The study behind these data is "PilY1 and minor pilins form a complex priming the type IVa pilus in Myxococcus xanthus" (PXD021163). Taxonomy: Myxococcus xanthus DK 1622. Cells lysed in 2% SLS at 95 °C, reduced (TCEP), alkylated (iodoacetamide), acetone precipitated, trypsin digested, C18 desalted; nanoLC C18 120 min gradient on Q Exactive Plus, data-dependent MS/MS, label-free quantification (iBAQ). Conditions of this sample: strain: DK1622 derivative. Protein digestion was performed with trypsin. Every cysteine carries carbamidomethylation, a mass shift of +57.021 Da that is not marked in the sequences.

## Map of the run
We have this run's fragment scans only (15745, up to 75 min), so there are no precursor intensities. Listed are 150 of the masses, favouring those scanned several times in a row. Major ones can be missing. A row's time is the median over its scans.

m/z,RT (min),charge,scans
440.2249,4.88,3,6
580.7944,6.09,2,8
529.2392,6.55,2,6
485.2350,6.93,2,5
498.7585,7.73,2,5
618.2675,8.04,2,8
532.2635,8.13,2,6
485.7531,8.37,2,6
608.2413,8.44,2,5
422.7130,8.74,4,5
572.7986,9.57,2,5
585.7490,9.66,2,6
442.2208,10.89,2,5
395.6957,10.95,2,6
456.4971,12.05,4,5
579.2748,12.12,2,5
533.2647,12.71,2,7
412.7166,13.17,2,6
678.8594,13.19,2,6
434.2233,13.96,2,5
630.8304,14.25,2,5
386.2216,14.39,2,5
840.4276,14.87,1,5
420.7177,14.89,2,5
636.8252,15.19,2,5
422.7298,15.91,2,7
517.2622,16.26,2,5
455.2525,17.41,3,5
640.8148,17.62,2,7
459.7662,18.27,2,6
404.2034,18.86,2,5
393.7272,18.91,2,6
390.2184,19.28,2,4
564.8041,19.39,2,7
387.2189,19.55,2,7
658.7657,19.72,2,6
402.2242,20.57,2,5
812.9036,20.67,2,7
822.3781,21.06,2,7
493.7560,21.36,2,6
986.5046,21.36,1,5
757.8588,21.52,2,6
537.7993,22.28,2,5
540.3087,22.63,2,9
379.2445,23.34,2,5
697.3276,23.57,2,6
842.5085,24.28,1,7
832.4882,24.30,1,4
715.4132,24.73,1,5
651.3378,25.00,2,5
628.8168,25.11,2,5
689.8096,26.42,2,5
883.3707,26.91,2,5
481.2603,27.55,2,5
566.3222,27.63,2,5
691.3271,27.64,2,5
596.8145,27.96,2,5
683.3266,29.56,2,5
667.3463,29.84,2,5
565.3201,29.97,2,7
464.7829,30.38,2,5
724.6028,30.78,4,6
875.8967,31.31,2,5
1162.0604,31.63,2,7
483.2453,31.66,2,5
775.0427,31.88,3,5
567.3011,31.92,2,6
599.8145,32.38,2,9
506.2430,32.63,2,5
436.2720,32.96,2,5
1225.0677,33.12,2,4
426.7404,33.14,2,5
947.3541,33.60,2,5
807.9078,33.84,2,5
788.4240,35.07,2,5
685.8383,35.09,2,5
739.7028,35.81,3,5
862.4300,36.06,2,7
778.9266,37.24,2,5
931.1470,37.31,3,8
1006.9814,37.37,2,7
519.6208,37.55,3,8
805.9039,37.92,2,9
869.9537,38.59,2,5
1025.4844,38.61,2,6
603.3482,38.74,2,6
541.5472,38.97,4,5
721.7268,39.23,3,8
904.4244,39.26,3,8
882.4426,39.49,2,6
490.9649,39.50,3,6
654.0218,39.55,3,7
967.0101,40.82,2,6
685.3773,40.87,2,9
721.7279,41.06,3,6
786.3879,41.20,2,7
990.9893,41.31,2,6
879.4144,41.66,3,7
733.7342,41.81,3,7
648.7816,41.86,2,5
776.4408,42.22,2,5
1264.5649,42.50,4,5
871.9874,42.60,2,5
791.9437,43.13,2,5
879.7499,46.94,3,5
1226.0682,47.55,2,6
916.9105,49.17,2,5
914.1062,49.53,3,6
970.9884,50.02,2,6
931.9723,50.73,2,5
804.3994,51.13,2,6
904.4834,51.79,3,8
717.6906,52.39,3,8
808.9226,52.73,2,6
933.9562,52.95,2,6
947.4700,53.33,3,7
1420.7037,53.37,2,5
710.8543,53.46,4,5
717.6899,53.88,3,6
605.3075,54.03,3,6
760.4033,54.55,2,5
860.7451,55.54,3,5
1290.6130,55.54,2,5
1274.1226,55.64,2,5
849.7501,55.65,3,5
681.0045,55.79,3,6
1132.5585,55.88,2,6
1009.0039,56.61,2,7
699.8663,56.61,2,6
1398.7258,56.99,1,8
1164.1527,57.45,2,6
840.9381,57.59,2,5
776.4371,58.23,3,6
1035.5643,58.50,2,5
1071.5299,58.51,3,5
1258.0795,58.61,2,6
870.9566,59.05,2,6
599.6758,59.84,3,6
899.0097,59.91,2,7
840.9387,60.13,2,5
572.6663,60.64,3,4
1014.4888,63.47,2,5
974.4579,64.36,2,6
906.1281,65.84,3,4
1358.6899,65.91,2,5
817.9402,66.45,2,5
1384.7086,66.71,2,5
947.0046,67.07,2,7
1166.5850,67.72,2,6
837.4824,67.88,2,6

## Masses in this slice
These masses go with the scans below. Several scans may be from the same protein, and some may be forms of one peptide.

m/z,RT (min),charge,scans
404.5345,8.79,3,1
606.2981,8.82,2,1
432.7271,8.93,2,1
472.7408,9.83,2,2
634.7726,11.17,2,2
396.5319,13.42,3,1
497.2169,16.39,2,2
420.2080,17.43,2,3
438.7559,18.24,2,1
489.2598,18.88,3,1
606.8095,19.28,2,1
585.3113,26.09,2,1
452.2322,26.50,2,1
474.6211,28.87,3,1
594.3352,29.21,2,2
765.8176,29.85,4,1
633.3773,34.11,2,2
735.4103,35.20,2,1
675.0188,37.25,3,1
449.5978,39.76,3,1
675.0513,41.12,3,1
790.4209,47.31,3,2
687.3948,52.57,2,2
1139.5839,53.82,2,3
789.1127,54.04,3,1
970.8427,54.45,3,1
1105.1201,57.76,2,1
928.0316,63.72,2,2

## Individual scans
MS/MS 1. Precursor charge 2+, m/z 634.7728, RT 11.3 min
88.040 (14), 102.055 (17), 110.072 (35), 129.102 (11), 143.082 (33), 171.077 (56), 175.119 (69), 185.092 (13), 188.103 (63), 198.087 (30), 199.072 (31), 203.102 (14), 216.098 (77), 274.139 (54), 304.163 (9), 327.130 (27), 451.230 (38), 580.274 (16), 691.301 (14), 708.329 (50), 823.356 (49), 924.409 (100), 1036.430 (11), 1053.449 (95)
Fragment matches:
- 175.119: y1
- 304.163: y2
- 451.230: y3
- 580.274: y4
- 708.329: y5
- 823.356: y6
- 924.409: y7
- 1053.449: y8
- 216.098: b2
- 691.301: y5-NH3
- 1036.430: y8-NH3
- 198.087: b2-H2O
- 199.072: b2-NH3
- 327.130: b3-H2O
- 188.103: a2
- 88.040: D immonium
- 102.055: E immonium
Suggested sequence: NTETDQEFER
Probability correct: 0.99
Runners-up: nothing close
Protein: Uncharacterized protein (MXAN_0790, Q1DE70)

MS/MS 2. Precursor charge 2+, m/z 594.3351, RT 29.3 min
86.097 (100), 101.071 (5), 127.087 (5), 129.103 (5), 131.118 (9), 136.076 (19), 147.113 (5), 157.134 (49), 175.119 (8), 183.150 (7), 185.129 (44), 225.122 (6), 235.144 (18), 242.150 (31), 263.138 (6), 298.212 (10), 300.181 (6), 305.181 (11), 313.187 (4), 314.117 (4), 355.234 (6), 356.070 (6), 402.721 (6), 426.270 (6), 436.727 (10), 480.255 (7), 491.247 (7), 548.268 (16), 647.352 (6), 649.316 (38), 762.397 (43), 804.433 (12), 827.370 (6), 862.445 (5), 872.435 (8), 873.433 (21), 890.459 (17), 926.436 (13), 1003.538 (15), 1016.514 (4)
Fragment matches:
- 147.113: y1
- 305.181: y3
- 491.247: y5
- 548.268: y6
- 649.316: y7
- 762.397: y8
- 890.459: y9
- 1003.538: y10
- 185.129: b2
- 298.212: b3
- 426.270: b4
- 129.103: y1-H2O
- 873.433: y9-NH3
- 436.727: y9-H2O^2+
- 157.134: a2
- 242.150: int IQ
- 355.234: int IIQ
- 86.097: L/I immonium
- 101.071: Q immonium
Suggested sequence: AIIQLTGGESAK
Probability correct: 0.99
Runners-up: nothing close
Protein: 3-dehydroquinate synthase (MXAN_3521, Q1D6K8)

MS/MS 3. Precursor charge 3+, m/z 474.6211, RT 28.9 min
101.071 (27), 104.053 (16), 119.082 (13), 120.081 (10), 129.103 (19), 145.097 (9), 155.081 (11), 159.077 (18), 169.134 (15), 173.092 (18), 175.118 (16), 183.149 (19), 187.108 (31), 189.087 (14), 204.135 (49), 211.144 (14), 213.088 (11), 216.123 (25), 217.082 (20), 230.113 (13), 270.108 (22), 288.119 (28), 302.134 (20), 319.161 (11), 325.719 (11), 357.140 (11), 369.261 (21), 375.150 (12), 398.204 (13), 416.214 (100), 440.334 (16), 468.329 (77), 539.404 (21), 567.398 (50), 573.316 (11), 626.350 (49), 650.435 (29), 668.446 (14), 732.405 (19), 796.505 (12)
Fragment matches:
- 204.135: y2
- 319.161: y3
- 416.214: y4
- 626.350: y6
- 369.261: b3
- 468.329: b4
- 567.398: b5
- 668.446: b6
- 796.505: b7
- 129.103: y1-H2O
- 187.108: y2-NH3
- 302.134: y3-NH3
- 398.204: y4-H2O
- 650.435: b6-H2O
- 325.719: b6-H2O^2+
- 440.334: a4
- 539.404: a5
- 183.149: int PL-CO
- 211.144: int PL
- 213.088: int PD
- 230.113: int TQ
- 270.108: int PDG
- 101.071: Q immonium
Suggested sequence: RLVVVTQPLPDGK
Probability correct: 0.99
Runners-up: nothing close
Protein: Lipoprotein (MXAN_6521, Q1CY79)

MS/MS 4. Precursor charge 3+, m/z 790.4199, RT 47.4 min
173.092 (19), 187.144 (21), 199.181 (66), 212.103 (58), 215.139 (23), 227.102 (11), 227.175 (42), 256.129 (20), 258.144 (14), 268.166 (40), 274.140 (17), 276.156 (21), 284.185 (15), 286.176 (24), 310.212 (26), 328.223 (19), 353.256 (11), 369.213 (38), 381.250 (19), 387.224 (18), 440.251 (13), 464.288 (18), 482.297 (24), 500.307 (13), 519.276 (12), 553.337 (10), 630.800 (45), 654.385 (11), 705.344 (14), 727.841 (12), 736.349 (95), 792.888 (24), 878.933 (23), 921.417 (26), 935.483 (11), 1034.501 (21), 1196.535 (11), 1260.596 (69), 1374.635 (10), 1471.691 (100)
Fragment matches:
- 276.156: y2
- 519.276: y4
- 705.344: y6
- 921.417: y8
- 1034.501: y9
- 1260.596: y11
- 630.800: y11^2+
- 1374.635: y12
- 1471.691: y13
- 736.349: y13^2+
- 792.888: y14^2+
- 878.933: y16^2+
- 935.483: y17^2+
- 227.175: b2
- 328.223: b3
- 500.307: b5
- 258.144: y2-H2O
- 727.841: y13-NH3^2+
- 310.212: b3-H2O
- 381.250: b4-H2O
- 482.297: b5-H2O
- 199.181: a2
- 173.092: int TA
- 187.144: int LT-CO
- 212.103: int PN
- 215.139: int LT
- 227.102: int PE
- 256.129: int TAT-H2O
- 268.166: int LTA-H2O
- 274.140: int TAT
- 286.176: int LTA
- 387.224: int LTAT
Suggested sequence: LLTATLATLPNPELSEADKDEK
Probability correct: 0.99
Runners-up: nothing close
Protein: Lipoprotein (MXAN_6521, Q1CY79)

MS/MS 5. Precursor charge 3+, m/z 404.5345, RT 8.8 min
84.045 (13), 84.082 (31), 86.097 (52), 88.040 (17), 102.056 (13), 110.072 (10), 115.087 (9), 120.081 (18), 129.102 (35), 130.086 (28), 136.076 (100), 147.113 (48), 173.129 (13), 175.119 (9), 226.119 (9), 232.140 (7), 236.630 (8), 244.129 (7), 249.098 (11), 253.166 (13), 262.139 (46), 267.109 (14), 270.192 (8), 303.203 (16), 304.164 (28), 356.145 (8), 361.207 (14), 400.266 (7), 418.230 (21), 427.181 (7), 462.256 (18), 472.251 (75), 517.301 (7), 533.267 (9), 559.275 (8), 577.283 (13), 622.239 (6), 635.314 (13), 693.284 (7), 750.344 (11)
Fragment matches:
- 147.113: y1
- 262.139: y2
- 361.207: y3
- 462.256: y4
- 577.283: y5
- 270.192: b2
- 472.251: b4
- 236.630: b4^2+
- 635.314: b5
- 750.344: b6
- 129.102: y1-H2O
- 130.086: y1-NH3
- 244.129: y2-H2O
- 559.275: y5-H2O
- 253.166: b2-NH3
- 84.082: K-NH3 immonium
- 86.097: L/I immonium
- 88.040: D immonium
- 136.076: Y immonium
Suggested sequence: LRSDYDTVDK
Probability correct: 0.99
Runners-up: nothing close
Protein: Lipoprotein (MXAN_6521, Q1CY79)

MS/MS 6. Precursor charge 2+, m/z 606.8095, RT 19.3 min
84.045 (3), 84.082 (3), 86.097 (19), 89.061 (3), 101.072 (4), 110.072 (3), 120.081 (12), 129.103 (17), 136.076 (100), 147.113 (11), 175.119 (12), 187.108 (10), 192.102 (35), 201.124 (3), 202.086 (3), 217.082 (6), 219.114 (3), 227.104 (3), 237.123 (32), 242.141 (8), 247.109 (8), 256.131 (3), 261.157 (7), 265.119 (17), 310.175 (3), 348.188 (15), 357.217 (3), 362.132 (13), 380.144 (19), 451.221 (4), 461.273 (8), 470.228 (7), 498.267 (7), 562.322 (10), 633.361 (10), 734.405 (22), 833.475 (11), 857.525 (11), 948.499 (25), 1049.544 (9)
Fragment matches:
- 147.113: y1
- 261.157: y2
- 348.188: y3
- 461.273: y4
- 562.322: y5
- 633.361: y6
- 734.405: y7
- 833.475: y8
- 948.499: y9
- 1049.544: y10
- 265.119: b2
- 380.144: b3
- 129.103: y1-H2O
- 247.109: b2-H2O
- 362.132: b3-H2O
- 237.123: a2
- 201.124: int VT
- 217.082: int TD
- 84.082: K-NH3 immonium
- 86.097: L/I immonium
- 136.076: Y immonium
Suggested sequence: YTDVTATISNK
Probability correct: 0.99
Runners-up: nothing close
Protein: Pilus biogenesis protein, TadE family (MXAN_4658, Q1D3E9)

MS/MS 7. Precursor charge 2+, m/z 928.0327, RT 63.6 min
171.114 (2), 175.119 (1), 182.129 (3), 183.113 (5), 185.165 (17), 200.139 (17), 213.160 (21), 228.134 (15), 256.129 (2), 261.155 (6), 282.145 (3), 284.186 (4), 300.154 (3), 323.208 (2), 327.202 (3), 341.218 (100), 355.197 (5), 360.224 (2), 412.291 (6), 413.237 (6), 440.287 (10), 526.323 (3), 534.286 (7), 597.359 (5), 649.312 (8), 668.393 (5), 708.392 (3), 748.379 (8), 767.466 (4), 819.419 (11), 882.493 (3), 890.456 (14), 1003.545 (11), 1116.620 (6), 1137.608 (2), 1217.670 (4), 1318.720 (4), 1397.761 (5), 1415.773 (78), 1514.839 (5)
Fragment matches:
- 261.155: y3
- 360.224: y4
- 534.286: y6
- 649.312: y7
- 748.379: y8
- 819.419: y9
- 890.456: y10
- 1003.545: y11
- 1116.620: y12
- 1217.670: y13
- 1318.720: y14
- 1415.773: y15
- 708.392: y15^2+
- 1514.839: y16
- 213.160: b2
- 341.218: b3
- 440.287: b4
- 1397.761: y15-H2O
- 323.208: b3-H2O
- 185.165: a2
- 412.291: a4
- 171.114: int AV
- 200.139: int VQ-CO
- 228.134: int VQ
- 282.145: int PTT-H2O
- 300.154: int PTT
- 327.202: int VQV
- 413.237: int PTTL
- 526.323: int PTTLL
- 597.359: int PTTLLA
Suggested sequence: LVQVPTTLLAAVDSSVGGK
Probability correct: 0.99
Runners-up: nothing close
Protein: 3-dehydroquinate synthase (MXAN_3521, Q1D6K8)

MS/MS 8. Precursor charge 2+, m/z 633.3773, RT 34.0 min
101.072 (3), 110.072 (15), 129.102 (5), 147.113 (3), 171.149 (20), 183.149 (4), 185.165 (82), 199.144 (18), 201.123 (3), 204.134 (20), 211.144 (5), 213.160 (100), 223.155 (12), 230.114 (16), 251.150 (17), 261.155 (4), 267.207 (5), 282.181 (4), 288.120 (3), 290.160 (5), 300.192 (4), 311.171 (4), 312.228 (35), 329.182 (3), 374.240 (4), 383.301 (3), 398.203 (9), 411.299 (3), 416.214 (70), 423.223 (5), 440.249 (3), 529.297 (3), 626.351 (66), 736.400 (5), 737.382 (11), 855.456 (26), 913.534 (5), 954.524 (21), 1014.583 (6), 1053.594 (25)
Compared with scan 3, this peptide measures about 156.10 Da lighter. Shared peaks include that scan's y2, y4 and y6. Shifted by that mass: that scan's b3 to 213.160 (b2 here), b4 to 312.228 (b3 here), b5 to 411.299 (b4 here).
Fragment matches:
- 147.113: y1
- 204.134: y2
- 416.214: y4
- 529.297: y5
- 626.351: y6
- 855.456: y8
- 954.524: y9
- 1053.594: y10
- 213.160: b2
- 312.228: b3
- 411.299: b4
- 129.102: y1-H2O
- 398.203: y4-H2O
- 736.400: y7-H2O
- 737.382: y7-NH3
- 185.165: a2
- 383.301: a4
- 171.149: int VV-CO
- 183.149: int PL-CO
- 199.144: int VV
- 201.123: int VT
- 211.144: int PL
- 230.114: int TQ
- 282.181: int VVT-H2O
- 300.192: int VVT
- 311.171: int VTQ-H2O
- 329.182: int VTQ
- 423.223: int PLPD
- 440.249: int TQPL
- 101.072: Q immonium
Suggested sequence: LVVVTQPLPDGK
Probability correct: 0.99
Runners-up: nothing close
Protein: Lipoprotein (MXAN_6521, Q1CY79)

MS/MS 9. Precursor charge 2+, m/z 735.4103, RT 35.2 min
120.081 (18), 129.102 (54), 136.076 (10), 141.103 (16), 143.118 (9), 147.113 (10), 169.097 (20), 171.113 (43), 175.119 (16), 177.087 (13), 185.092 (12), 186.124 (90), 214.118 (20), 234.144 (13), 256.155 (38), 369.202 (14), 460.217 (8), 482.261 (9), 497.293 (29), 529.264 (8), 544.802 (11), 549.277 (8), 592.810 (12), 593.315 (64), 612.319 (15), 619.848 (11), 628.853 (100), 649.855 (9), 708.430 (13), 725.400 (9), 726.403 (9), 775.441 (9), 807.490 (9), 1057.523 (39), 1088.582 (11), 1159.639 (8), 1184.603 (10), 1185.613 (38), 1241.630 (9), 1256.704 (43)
Fragment matches:
- 147.113: y1
- 234.144: y2
- 482.261: y4
- 708.430: y6
- 807.490: y7
- 544.802: y10^2+
- 1159.639: y11
- 1256.704: y12
- 628.853: y12^2+
- 214.118: b2
- 129.102: y1-H2O
- 619.848: y12-H2O^2+
- 186.124: a2
- 726.403: precursor-H2O^2+
- 141.103: int PA-CO
- 169.097: int PA
- 549.277: int PAGSHV
- 120.081: F immonium
Suggested sequence: NVPAGSHVLLTFSK
Probability correct: 0.99
Runners-up: nothing close
Protein: Lipoprotein (MXAN_0522, Q1DEY2)

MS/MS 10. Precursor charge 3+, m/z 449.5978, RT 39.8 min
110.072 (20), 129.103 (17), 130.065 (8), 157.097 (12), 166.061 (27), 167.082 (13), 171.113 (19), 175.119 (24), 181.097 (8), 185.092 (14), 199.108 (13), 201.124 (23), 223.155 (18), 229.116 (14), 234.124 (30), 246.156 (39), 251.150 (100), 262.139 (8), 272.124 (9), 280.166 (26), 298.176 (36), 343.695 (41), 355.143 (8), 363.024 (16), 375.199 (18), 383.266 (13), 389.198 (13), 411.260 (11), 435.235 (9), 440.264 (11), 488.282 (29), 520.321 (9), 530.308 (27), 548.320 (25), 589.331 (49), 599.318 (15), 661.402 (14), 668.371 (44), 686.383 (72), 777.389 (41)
Fragment matches:
- 175.119: y1
- 246.156: y2
- 375.199: y3
- 488.282: y4
- 589.331: y5
- 686.383: y6
- 343.695: y6^2+
- 251.150: b2
- 435.235: b4
- 548.320: b5
- 661.402: b6
- 668.371: y6-H2O
- 530.308: b5-H2O
- 223.155: a2
- 520.321: a5
- 157.097: int PS-CO
- 167.082: int PS-H2O
- 171.113: int PT-CO
- 181.097: int PT-H2O
- 185.092: int PS
- 199.108: int PT
- 201.124: int SL
- 280.166: int PSL-H2O
- 298.176: int PSL
- 411.260: int PSLI
- 110.072: H immonium
Suggested sequence: LHPSLIPTLEAR
Probability correct: 0.99
Runners-up: nothing close
Protein: 3-dehydroquinate synthase (MXAN_3521, Q1D6K8)

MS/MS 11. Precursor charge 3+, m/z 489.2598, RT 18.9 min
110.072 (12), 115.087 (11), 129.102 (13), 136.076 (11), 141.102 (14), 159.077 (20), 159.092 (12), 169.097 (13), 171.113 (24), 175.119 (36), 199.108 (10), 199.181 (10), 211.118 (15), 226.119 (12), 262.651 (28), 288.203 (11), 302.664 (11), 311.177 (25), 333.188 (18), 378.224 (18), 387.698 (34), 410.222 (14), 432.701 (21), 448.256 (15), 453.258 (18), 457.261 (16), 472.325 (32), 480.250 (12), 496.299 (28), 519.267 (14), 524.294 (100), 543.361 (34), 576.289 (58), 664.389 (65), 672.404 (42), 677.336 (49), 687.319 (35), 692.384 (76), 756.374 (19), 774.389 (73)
Fragment matches:
- 175.119: y1
- 333.188: y3
- 519.267: y4
- 576.289: y5
- 677.336: y6
- 774.389: y7
- 387.698: y7^2+
- 453.258: b4
- 524.294: b5
- 262.651: b5^2+
- 311.177: b6^2+
- 692.384: b7
- 756.374: y7-H2O
- 211.118: b2-NH3
- 302.664: b6-NH3^2+
- 496.299: a5
- 664.389: a7
- 141.102: int AP-CO
- 159.077: int TG
- 169.097: int AP
- 171.113: int PT-CO
- 199.108: int PT
- 226.119: int PQ
- 159.092: W immonium
Suggested sequence: ARPQAPAPTGWASR
Probability correct: 0.99
Runners-up: nothing close
Protein: Uncharacterized protein (MXAN_3234, Q1D7E0)

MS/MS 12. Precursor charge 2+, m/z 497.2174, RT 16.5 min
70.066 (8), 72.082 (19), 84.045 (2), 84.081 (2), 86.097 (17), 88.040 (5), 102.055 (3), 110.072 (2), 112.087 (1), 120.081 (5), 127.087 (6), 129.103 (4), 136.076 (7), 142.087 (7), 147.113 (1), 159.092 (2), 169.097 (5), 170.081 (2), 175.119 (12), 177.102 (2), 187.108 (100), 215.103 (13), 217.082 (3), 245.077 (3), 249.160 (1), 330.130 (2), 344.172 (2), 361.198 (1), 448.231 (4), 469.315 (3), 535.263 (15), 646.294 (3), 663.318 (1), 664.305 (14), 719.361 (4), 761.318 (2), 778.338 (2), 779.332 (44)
Fragment matches:
- 175.119: y1
- 361.198: y2
- 448.231: y3
- 535.263: y4
- 664.305: y5
- 779.332: y6
- 215.103: b2
- 330.130: b3
- 344.172: y2-NH3
- 646.294: y5-H2O
- 761.318: y6-H2O
- 88.040: a1
- 187.108: a2
- 217.082: int ES
- 245.077: int DE
- 72.082: V immonium
- 84.045: E-H2O immonium
- 102.055: E immonium
- 112.087: R-NH3 immonium
- 159.092: W immonium
Suggested sequence: DVDESSWR
Probability correct: 0.99
Runners-up: nothing close
Protein: 3-dehydroquinate synthase (MXAN_3521, Q1D6K8)

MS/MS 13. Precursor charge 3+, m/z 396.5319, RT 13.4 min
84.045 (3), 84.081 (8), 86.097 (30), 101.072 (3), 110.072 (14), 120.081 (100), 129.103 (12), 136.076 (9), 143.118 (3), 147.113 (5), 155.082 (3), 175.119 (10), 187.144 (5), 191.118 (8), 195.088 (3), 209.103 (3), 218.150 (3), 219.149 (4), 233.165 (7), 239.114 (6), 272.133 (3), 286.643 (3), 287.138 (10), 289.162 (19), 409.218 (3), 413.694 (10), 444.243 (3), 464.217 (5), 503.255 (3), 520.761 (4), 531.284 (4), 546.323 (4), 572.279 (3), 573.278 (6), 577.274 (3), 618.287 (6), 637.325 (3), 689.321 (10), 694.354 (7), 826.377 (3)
Fragment matches:
- 175.119: y1
- 289.162: y2
- 503.255: y4
- 618.287: y5
- 689.321: y6
- 826.377: y7
- 413.694: y7^2+
- 464.217: y8^2+
- 520.761: y9^2+
- 272.133: y2-NH3
- 233.165: a2
- 209.103: int HA
- 239.114: int TH
- 86.097: L/I immonium
- 110.072: H immonium
- 120.081: F immonium
Suggested sequence: FLTHADVDNR
Probability correct: 0.99
Runners-up: nothing close
Protein: ABC transporter, permease protein (MXAN_0107, Q1DG33)

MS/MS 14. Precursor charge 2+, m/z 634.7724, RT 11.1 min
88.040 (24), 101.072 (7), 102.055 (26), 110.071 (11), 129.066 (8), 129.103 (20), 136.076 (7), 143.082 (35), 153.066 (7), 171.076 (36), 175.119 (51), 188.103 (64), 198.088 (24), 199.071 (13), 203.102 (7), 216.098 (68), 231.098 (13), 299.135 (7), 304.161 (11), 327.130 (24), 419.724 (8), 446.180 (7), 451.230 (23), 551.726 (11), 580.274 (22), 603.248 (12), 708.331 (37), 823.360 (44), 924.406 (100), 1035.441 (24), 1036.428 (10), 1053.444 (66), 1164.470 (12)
Same precursor as scan 1 and at about the same time. Shared peaks include that scan's y1, y2, y3, y4, y5, y6, y7 and y8.
Fragment matches:
- 175.119: y1
- 304.161: y2
- 451.230: y3
- 580.274: y4
- 708.331: y5
- 823.360: y6
- 924.406: y7
- 1053.444: y8
- 216.098: b2
- 1035.441: y8-H2O
- 1036.428: y8-NH3
- 198.088: b2-H2O
- 199.071: b2-NH3
- 327.130: b3-H2O
- 188.103: a2
- 203.102: int TE-CO
- 231.098: int TE
- 88.040: D immonium
- 101.072: Q immonium
- 102.055: E immonium
Suggested sequence: NTETDQEFER
Probability correct: 0.99
Runners-up: nothing close
Protein: Uncharacterized protein (MXAN_0790, Q1DE70)

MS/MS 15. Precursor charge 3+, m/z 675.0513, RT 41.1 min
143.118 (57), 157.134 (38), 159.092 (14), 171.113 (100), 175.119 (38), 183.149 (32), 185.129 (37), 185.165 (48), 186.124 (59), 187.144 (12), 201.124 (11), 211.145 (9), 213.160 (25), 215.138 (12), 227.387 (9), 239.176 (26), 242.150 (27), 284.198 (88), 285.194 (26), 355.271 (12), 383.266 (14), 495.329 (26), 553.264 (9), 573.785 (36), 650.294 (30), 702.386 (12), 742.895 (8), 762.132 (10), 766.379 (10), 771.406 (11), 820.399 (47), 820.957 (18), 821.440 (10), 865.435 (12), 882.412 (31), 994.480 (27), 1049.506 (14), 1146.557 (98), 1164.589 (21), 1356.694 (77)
Fragment matches:
- 175.119: y1
- 650.294: y5
- 820.399: y7
- 1049.506: y9
- 1146.557: y10
- 573.785: y10^2+
- 1356.694: y12
- 742.895: y13^2+
- 771.406: y14^2+
- 171.113: b2
- 284.198: b3
- 383.266: b4
- 143.118: a2
- 355.271: a4
- 157.134: int AL-CO
- 183.149: int PI-CO
- 185.129: int AL
- 185.165: int LV-CO
- 186.124: int GK
- 187.144: int LT-CO
- 211.145: int PI
- 213.160: int LV
- 215.138: int LT
- 285.194: int VGK
Suggested sequence: VALVVGKPIPTQGLTMQDR
Probability correct: 0.99
Runners-up: nothing close
Protein: 1-acyl-sn-glycerol-3-phosphate acyltransferase (MXAN_5578, Q1D0V6)

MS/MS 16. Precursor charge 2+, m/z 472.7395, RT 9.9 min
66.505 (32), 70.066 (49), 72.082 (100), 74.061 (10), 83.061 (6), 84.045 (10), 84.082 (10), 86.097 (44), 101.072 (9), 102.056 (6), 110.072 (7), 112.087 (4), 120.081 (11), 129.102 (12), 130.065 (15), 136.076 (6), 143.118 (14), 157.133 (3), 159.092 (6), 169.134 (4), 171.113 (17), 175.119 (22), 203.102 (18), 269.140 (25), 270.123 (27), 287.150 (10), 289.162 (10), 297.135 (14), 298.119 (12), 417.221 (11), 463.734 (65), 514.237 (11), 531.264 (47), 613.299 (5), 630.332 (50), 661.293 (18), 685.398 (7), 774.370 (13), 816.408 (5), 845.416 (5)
Fragment matches:
- 175.119: y1
- 289.162: y2
- 417.221: y3
- 531.264: y4
- 630.332: y5
- 816.408: y6
- 514.237: y4-NH3
- 297.135: b2-H2O
- 298.119: b2-NH3
- 101.072: a1
- 287.150: a2
- 463.734: precursor-H2O^2+
- 72.082: V immonium
- 84.045: Q-NH3 immonium
- 112.087: R-NH3 immonium
- 159.092: W immonium
Suggested sequence: QWVNQNR
Probability correct: 0.99
Runners-up: nothing close
Protein: Lipoprotein (MXAN_6521, Q1CY79)

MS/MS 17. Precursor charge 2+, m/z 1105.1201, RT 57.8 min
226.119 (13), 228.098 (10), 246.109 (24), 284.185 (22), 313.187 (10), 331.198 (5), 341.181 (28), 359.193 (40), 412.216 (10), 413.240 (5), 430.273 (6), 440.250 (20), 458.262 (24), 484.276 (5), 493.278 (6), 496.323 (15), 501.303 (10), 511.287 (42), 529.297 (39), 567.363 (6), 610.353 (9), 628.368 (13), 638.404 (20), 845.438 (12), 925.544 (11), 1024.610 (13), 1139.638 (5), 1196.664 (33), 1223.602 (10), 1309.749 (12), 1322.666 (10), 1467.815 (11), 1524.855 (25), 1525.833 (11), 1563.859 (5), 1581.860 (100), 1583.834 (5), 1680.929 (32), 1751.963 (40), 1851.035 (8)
Fragment matches:
- 496.323: y4
- 567.363: y5
- 638.404: y6
- 925.544: y9
- 1024.610: y10
- 1139.638: y11
- 1196.664: y12
- 1309.749: y13
- 1467.815: y15
- 1524.855: y16
- 1581.860: y17
- 1680.929: y18
- 1751.963: y19
- 1851.035: y20
- 246.109: b3
- 359.193: b4
- 458.262: b5
- 529.297: b6
- 628.368: b7
- 1563.859: y17-H2O
- 228.098: b3-H2O
- 341.181: b4-H2O
- 440.250: b5-H2O
- 511.287: b6-H2O
- 610.353: b7-H2O
- 331.198: a4
- 501.303: a6
Suggested sequence: SGTLVAVGGGTIGDVSTVAAHVLK
Probability correct: 0.90
Runners-up: nothing close
Protein: 3-dehydroquinate synthase (MXAN_3521, Q1D6K8)

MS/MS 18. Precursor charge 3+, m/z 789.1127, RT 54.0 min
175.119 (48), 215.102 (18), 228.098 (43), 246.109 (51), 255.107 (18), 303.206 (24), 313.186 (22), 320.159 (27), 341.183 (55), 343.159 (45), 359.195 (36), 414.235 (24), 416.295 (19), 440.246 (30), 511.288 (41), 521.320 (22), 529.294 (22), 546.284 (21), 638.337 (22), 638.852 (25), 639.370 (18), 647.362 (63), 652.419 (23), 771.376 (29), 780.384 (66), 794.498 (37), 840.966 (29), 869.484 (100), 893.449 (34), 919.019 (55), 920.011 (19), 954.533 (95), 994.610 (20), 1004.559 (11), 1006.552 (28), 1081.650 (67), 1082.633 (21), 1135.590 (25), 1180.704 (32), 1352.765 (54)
Relative to scan 17, the neutral mass is about 156.09 Da heavier. The peaks in common include scan 17's b3, b4 and b6. Moved by the same mass: scan 17's y4 to 652.419 (y5 here), y6 to 794.498 (y7 here), y9 to 1081.650 (y10 here), y10 to 1180.704 (y11 here), y12 to 1352.765 (y13 here).
Fragment matches:
- 175.119: y1
- 416.295: y3
- 652.419: y5
- 794.498: y7
- 994.610: y9
- 1081.650: y10
- 1180.704: y11
- 1352.765: y13
- 840.966: y17^2+
- 869.484: y18^2+
- 919.019: y19^2+
- 954.533: y20^2+
- 246.109: b3
- 359.195: b4
- 529.294: b6
- 639.370: y12-H2O^2+
- 228.098: b3-H2O
- 341.183: b4-H2O
- 440.246: b5-H2O
- 511.288: b6-H2O
- 215.102: int DV
Suggested sequence: SGTLVAVGGGTIGDVSTVAAHVLKR
Probability correct: 0.99
Runners-up: nothing close
Protein: 3-dehydroquinate synthase (MXAN_3521, Q1D6K8)

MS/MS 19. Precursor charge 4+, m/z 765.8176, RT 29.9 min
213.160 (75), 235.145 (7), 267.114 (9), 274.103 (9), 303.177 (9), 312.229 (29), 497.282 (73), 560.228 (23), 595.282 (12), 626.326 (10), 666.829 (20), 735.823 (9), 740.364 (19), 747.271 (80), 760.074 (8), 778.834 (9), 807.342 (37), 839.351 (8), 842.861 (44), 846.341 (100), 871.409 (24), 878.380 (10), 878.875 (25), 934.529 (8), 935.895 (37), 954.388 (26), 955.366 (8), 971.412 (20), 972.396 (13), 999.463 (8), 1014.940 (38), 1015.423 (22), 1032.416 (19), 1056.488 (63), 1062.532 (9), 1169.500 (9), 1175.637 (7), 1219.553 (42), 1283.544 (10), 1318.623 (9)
Fragment matches:
- 303.177: y2
- 595.282: y4
- 839.351: y6
- 954.388: y7
- 1169.500: y9
- 1283.544: y10
- 778.834: y12^2+
- 807.342: y13^2+
- 842.861: y14^2+
- 878.380: y15^2+
- 935.895: y16^2+
- 971.412: y17^2+
- 1014.940: y18^2+
- 747.271: b6
- 846.341: b7
- 1032.416: b8
- 560.228: b9^2+
- 274.103: int SAD
Suggested sequence: CRDGEEVWSADAAGSWNSKDEDYEQR
Probability correct: 0.90
Runners-up: nothing close
Protein: Lipoprotein (MXAN_6521, Q1CY79)

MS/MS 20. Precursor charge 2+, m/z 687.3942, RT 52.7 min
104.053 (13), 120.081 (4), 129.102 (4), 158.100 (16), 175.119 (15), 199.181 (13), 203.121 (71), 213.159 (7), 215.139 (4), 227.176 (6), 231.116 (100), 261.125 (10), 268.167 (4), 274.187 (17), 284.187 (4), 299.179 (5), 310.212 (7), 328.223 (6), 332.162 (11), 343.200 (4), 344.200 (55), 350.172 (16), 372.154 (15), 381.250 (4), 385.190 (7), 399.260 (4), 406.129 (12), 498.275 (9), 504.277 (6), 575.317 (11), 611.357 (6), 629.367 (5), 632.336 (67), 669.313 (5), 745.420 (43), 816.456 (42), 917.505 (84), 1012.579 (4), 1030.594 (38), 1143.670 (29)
Fragment matches:
- 175.119: y1
- 274.187: y2
- 504.277: y4
- 575.317: y5
- 632.336: y6
- 745.420: y7
- 816.456: y8
- 917.505: y9
- 1030.594: y10
- 1143.670: y11
- 231.116: b2
- 344.200: b3
- 629.367: b6
- 1012.579: y10-H2O
- 611.357: b6-H2O
- 203.121: a2
- 199.181: int LL-CO
- 213.159: int VL
- 215.139: int LT
- 227.176: int LL
- 310.212: int LLT-H2O
- 328.223: int LLT
- 343.200: int TAIG
- 399.260: int LLTA
- 104.053: M immonium
Suggested sequence: MVLLTAIGATEVR
Probability correct: 0.99
Runners-up: nothing close
Protein: 3-dehydroquinate synthase (MXAN_3521, Q1D6K8)

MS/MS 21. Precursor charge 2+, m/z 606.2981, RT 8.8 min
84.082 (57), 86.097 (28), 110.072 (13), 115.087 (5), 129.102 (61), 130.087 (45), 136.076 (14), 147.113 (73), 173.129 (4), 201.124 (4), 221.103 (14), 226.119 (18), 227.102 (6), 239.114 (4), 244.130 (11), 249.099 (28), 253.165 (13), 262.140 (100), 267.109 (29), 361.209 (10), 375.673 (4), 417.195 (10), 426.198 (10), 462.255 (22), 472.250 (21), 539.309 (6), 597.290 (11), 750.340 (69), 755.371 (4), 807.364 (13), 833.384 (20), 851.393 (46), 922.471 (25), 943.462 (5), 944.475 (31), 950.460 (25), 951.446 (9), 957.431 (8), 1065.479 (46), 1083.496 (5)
Same neutral mass as scan 5, at another charge and at about the same time. Shared peaks include scan 5's b4, b6, y1, y2, y3 and y4.
Fragment matches:
- 147.113: y1
- 262.140: y2
- 361.209: y3
- 462.255: y4
- 472.250: b4
- 750.340: b6
- 375.673: b6^2+
- 851.393: b7
- 426.198: b7^2+
- 950.460: b8
- 1065.479: b9
- 129.102: y1-H2O
- 130.087: y1-NH3
- 244.130: y2-H2O
- 253.165: b2-NH3
- 833.384: b7-H2O
- 417.195: b7-H2O^2+
- 597.290: precursor-H2O^2+
- 173.129: int TV-CO
- 201.124: int TV
- 84.082: K-NH3 immonium
- 86.097: L/I immonium
- 136.076: Y immonium
Suggested sequence: LRSDYDTVDK
Probability correct: 0.99
Runners-up: nothing close
Protein: Lipoprotein (MXAN_6521, Q1CY79)

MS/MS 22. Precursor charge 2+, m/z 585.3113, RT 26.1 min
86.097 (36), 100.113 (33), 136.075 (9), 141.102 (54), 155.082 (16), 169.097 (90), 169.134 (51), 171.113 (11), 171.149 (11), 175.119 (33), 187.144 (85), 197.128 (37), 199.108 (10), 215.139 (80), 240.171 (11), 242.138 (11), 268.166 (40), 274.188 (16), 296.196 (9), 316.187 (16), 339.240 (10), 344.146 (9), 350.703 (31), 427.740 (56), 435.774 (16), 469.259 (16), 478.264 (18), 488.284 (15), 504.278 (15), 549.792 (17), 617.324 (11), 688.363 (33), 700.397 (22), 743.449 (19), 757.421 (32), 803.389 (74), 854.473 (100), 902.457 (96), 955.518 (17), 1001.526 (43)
Fragment matches:
- 175.119: y1
- 488.284: y4
- 617.324: y5
- 688.363: y6
- 803.389: y7
- 902.457: y8
- 1001.526: y9
- 549.792: y10^2+
- 169.097: b2
- 268.166: b3
- 141.102: a2
- 240.171: a3
- 169.134: int PV-CO
- 197.128: int PV
- 296.196: int PVV
- 86.097: L/I immonium
Suggested sequence: APVVDAELAER
Probability correct: 0.99
Runners-up: nothing close
Protein: Uncharacterized protein (MXAN_4289, Q1D4F9)
Further peaks fit a co-eluting peptide: TLTPGPVTEVR/2 at m/z 585.33, with b2 215.139, y2 274.188, b3 316.187, y4 504.278, y6 700.397, y7 757.421, y8 854.473, y9 955.518

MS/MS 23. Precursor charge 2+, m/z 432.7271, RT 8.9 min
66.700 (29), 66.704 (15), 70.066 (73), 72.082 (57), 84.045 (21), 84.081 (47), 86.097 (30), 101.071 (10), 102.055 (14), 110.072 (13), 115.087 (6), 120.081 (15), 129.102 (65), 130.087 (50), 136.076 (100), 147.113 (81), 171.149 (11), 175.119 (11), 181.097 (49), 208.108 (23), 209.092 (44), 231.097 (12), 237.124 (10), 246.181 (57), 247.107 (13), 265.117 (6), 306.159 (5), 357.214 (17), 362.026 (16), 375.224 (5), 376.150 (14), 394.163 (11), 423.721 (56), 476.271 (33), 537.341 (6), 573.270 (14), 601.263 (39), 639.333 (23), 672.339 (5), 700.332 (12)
Fragment matches:
- 147.113: y1
- 246.181: y2
- 375.224: y3
- 476.271: y4
- 639.333: y5
- 129.102: y1-H2O
- 130.087: y1-NH3
- 357.214: y3-H2O
- 208.108: b2-H2O
- 209.092: b2-NH3
- 601.263: b5-H2O
- 700.332: b6-H2O
- 101.071: a1
- 423.721: precursor-H2O^2+
- 231.097: int TE
- 237.124: int YT-CO
- 247.107: int YT-H2O
- 265.117: int YT
- 376.150: int YTE-H2O
- 394.163: int YTE
- 70.066: P immonium
- 72.082: V immonium
- 84.045: E-H2O immonium
- 84.081: K-NH3 immonium
- 102.055: E immonium
- 136.076: Y immonium
Suggested sequence: QPYTEVK
Probability correct: 0.90
Runners-up: nothing close

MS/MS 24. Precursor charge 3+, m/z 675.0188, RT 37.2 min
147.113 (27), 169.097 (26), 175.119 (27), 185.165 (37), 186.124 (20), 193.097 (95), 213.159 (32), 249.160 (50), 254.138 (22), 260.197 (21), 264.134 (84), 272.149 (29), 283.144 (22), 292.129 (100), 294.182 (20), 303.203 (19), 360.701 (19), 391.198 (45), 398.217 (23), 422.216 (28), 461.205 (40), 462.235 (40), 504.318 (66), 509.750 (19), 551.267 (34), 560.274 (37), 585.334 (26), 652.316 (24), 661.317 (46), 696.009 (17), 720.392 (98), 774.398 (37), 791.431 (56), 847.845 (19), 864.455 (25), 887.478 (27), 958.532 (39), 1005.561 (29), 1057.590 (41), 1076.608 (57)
Fragment matches:
- 147.113: y1
- 260.197: y2
- 720.392: y6
- 360.701: y6^2+
- 791.431: y7
- 1005.561: y9
- 186.124: b2
- 509.750: b8^2+
- 560.274: b9^2+
- 774.398: y7-NH3
- 169.097: b2-NH3
- 551.267: b9-H2O^2+
- 461.205: int PAYE
Suggested sequence: GKTHFHYFTIAPAYELK
Probability correct: 0.90
Runners-up: nothing close
Protein: Outer membrane protein beta-barrel domain-containing protein (MXAN_4686, Q1D3C1)

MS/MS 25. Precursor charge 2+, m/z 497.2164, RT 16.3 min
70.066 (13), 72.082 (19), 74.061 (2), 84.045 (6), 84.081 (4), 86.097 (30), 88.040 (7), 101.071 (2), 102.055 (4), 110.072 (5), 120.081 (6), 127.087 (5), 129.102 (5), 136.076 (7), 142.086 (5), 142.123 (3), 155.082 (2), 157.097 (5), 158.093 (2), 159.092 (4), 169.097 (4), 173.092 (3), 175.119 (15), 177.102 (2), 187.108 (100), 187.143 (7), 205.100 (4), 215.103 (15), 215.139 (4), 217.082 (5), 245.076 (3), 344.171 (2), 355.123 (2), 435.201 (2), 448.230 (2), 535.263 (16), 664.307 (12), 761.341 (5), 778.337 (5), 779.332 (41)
The same precursor as scan 12 and at about the same time. The peaks in common include that scan's b2, y1, y3, y4, y5 and y6.
Fragment matches:
- 175.119: y1
- 448.230: y3
- 535.263: y4
- 664.307: y5
- 779.332: y6
- 215.103: b2
- 158.093: y1-NH3
- 344.171: y2-NH3
- 88.040: a1
- 187.108: a2
- 217.082: int ES
- 245.076: int DE
- 72.082: V immonium
- 84.045: E-H2O immonium
- 102.055: E immonium
- 159.092: W immonium
Suggested sequence: DVDESSWR
Probability correct: 0.99
Runners-up: nothing close
Protein: 3-dehydroquinate synthase (MXAN_3521, Q1D6K8)

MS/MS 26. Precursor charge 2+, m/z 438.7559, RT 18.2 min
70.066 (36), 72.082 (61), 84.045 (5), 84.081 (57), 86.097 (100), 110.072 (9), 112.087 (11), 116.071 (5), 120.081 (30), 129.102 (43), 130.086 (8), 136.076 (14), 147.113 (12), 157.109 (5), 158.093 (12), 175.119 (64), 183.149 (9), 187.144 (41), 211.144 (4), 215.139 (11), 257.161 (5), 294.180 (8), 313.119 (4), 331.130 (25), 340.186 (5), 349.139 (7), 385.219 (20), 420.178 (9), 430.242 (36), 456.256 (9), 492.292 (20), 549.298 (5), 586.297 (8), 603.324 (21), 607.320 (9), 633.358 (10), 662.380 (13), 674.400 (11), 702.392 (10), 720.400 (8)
Fragment matches:
- 175.119: y1
- 492.292: y4
- 607.320: y5
- 720.400: y6
- 385.219: b3
- 456.256: b4
- 603.324: b5
- 702.392: b6
- 157.109: y1-H2O
- 158.093: y1-NH3
- 257.161: y2-NH3
- 586.297: b5-NH3
- 674.400: a6
- 430.242: precursor-NH3^2+
- 72.082: V immonium
- 86.097: L/I immonium
- 112.087: R-NH3 immonium
- 120.081: F immonium
Suggested sequence: RIDAFVR
Probability correct: 0.99
Runners-up: nothing close
Protein: Uncharacterized protein (MXAN_4289, Q1D4F9)

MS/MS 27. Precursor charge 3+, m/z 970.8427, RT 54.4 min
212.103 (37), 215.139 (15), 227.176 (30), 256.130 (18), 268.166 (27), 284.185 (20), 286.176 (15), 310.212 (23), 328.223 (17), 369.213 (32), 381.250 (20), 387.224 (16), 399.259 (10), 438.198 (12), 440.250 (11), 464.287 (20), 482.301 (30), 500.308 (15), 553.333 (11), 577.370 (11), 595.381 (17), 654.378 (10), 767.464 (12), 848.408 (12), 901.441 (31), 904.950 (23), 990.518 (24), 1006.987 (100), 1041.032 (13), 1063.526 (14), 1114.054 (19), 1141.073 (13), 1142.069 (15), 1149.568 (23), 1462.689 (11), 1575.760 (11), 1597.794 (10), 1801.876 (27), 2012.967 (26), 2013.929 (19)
Relative to scan 4, the neutral mass is about 541.27 Da heavier. The peaks in common include scan 4's b2, b3 and b5. Shifted by that mass, divided by the ion's charge: scan 4's y8 to 1462.689 (y13 here), y9 to 1575.760 (y14 here), y11 to 1801.876 (y16 here), y11^2+ to 901.441 (y16^2+ here), y13 to 2012.967 (y18 here).
Fragment matches:
- 1462.689: y13
- 1575.760: y14
- 1801.876: y16
- 901.441: y16^2+
- 2012.967: y18
- 1006.987: y18^2+
- 1063.526: y19^2+
- 1114.054: y20^2+
- 1149.568: y21^2+
- 227.176: b2
- 328.223: b3
- 399.259: b4
- 500.308: b5
- 1141.073: y21-NH3^2+
- 310.212: b3-H2O
- 381.250: b4-H2O
- 482.301: b5-H2O
- 595.381: b6-H2O
- 767.464: b8-H2O
- 212.103: int PN
- 215.139: int LT
- 268.166: int LTA-H2O
- 286.176: int LTA
- 387.224: int LTAT
- 438.198: int PNPE
Suggested sequence: LLTATLATLPNPELSEADKDEKIELGE
Probability correct: 0.90
Runners-up: nothing close
Protein: Lipoprotein (MXAN_6521, Q1CY79)

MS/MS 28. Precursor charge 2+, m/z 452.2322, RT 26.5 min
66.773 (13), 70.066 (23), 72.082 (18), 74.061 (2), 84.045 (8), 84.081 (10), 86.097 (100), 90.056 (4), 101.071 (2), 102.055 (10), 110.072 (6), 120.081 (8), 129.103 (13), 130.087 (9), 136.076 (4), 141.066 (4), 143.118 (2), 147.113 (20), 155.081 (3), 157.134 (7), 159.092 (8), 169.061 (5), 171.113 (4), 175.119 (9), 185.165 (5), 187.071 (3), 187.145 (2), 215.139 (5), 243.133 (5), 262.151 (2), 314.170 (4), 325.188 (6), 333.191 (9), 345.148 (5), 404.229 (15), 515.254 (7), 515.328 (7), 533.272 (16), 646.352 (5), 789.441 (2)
Fragment matches:
- 147.113: y1
- 333.191: y2
- 404.229: y3
- 533.272: y4
- 646.352: y5
- 187.071: b2
- 129.103: y1-H2O
- 130.087: y1-NH3
- 169.061: b2-H2O
- 102.055: a1
- 215.139: int LE-CO
- 243.133: int LE
- 314.170: int ALE
- 84.045: E-H2O immonium
- 84.081: K-NH3 immonium
- 86.097: L/I immonium
- 159.092: W immonium
Suggested sequence: EGALEAWK
Probability correct: 0.99
Runners-up: nothing close
Protein: 3-dehydroquinate synthase (MXAN_3521, Q1D6K8)

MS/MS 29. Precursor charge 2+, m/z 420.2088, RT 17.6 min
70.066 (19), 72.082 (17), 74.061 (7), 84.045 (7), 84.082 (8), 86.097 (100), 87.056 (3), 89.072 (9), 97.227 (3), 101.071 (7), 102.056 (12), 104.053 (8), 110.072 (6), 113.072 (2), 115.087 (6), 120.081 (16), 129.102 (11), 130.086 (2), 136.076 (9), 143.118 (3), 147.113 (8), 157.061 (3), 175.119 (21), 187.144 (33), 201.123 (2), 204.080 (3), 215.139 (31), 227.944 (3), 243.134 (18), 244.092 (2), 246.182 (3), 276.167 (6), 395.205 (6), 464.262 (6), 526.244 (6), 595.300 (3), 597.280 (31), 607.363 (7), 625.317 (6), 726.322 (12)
Fragment matches:
- 175.119: y1
- 395.205: y3
- 526.244: y4
- 597.280: y5
- 726.322: y6
- 243.134: b2
- 215.139: a2
- 84.045: E-H2O immonium
- 86.097: L/I immonium
- 102.056: E immonium
- 104.053: M immonium
- 136.076: Y immonium
Suggested sequence: LEAMGYR
Probability correct: 0.99
Runners-up: nothing close
Protein: Outer membrane protein beta-barrel domain-containing protein (MXAN_4686, Q1D3C1)

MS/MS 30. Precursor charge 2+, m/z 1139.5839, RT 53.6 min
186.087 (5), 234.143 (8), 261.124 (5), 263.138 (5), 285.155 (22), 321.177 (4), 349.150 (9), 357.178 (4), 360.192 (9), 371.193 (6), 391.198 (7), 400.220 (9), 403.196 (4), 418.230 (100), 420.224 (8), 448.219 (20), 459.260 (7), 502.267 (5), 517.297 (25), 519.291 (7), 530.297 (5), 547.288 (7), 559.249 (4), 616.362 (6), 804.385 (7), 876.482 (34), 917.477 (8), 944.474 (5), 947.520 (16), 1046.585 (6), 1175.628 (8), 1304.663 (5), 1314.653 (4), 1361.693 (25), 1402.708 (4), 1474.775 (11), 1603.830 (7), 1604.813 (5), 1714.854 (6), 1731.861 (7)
Fragment matches:
- 234.143: y2
- 321.177: y3
- 418.230: y4
- 517.297: y5
- 616.362: y6
- 876.482: y8
- 947.520: y9
- 1046.585: y10
- 1175.628: y11
- 1304.663: y12
- 1361.693: y13
- 1474.775: y14
- 1603.830: y15
- 1731.861: y16
- 285.155: b3
- 448.219: b4
- 547.288: b5
- 804.385: b7
- 917.477: b8
- 400.220: y4-H2O
- 1714.854: y16-NH3
- 420.224: a4
- 519.291: a5
- 186.087: int GQ
- 261.124: int PY
- 263.138: int YV
- 349.150: int GQY
- 357.178: int VQE
- 360.192: int PYV
- 371.193: int QEL
- 391.198: int QYV
- 459.260: int PYVV
Suggested sequence: VGQYVQELGEEVAPYVVPSSK
Probability correct: 0.99
Runners-up: nothing close
Protein: Lipoprotein (MXAN_6521, Q1CY79)

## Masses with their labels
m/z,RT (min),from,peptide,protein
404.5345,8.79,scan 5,LRSDYDTVDK,Lipoprotein (Q1CY79)
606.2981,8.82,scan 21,LRSDYDTVDK,Lipoprotein (Q1CY79)
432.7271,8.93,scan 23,QPYTEVK,-
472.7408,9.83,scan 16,QWVNQNR,Lipoprotein (Q1CY79)
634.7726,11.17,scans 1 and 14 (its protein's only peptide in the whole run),NTETDQEFER,Uncharacterized protein (Q1DE70) (rests on one peptide)
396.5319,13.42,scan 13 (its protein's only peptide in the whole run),FLTHADVDNR,"ABC transporter, permease protein (Q1DG33) (rests on one peptide)"
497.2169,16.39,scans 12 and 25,DVDESSWR,3-dehydroquinate synthase (Q1D6K8)
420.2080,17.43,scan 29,LEAMGYR,Outer membrane protein beta-barrel domain-containing protein (Q1D3C1)
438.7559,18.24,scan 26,RIDAFVR,Uncharacterized protein (Q1D4F9)
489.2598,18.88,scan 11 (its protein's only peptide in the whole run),ARPQAPAPTGWASR,Uncharacterized protein (Q1D7E0) (rests on one peptide)
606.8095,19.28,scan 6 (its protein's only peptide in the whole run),YTDVTATISNK,"Pilus biogenesis protein, TadE family (Q1D3E9) (rests on one peptide)"
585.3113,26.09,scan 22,APVVDAELAER,Uncharacterized protein (Q1D4F9)
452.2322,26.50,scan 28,EGALEAWK,3-dehydroquinate synthase (Q1D6K8)
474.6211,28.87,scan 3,RLVVVTQPLPDGK,Lipoprotein (Q1CY79)
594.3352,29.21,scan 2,AIIQLTGGESAK,3-dehydroquinate synthase (Q1D6K8)
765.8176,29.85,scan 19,CRDGEEVWSADAAGSWNSKDEDYEQR,Lipoprotein (Q1CY79)
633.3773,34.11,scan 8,LVVVTQPLPDGK,Lipoprotein (Q1CY79)
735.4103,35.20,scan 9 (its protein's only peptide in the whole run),NVPAGSHVLLTFSK,Lipoprotein (Q1DEY2) (rests on one peptide)
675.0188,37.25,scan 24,GKTHFHYFTIAPAYELK,Outer membrane protein beta-barrel domain-containing protein (Q1D3C1)
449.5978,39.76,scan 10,LHPSLIPTLEAR,3-dehydroquinate synthase (Q1D6K8)
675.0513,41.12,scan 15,VALVVGKPIPTQGLTMQDR,1-acyl-sn-glycerol-3-phosphate acyltransferase (Q1D0V6)
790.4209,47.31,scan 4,LLTATLATLPNPELSEADKDEK,Lipoprotein (Q1CY79)
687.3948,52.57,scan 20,MVLLTAIGATEVR,3-dehydroquinate synthase (Q1D6K8)
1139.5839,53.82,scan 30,VGQYVQELGEEVAPYVVPSSK,Lipoprotein (Q1CY79)
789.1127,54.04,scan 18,SGTLVAVGGGTIGDVSTVAAHVLKR,3-dehydroquinate synthase (Q1D6K8)
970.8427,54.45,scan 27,LLTATLATLPNPELSEADKDEKIELGE,Lipoprotein (Q1CY79)
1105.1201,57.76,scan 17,SGTLVAVGGGTIGDVSTVAAHVLK,3-dehydroquinate synthase (Q1D6K8)
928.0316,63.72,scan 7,LVQVPTTLLAAVDSSVGGK,3-dehydroquinate synthase (Q1D6K8)

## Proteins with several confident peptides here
- Scans 2, 7, 10, 12, 17, 18, 20, 25 and 28: 8 peptides of 3-dehydroquinate synthase (MXAN_3521, Q1D6K8). These scans cover residues 11-22, 26-37, 55-79, 83-101, 143-150 and 294-314 of its 326 residues.
- Scans 3, 4, 5, 8, 16, 19, 21, 27 and 30: 8 peptides of Lipoprotein (MXAN_6521, Q1CY79). These scans cover residues 25-34, 39-51, 64-70 and 125-198 of its 198 residues.
- Scans 22 and 26: 2 peptides of Uncharacterized protein (MXAN_4289, Q1D4F9). These scans cover residues 85-91 and 457-467 of its 496 residues.
- Scans 24 and 29: 2 peptides of Outer membrane protein beta-barrel domain-containing protein (MXAN_4686, Q1D3C1). These scans cover residues 173-189 and 252-258 of its 275 residues.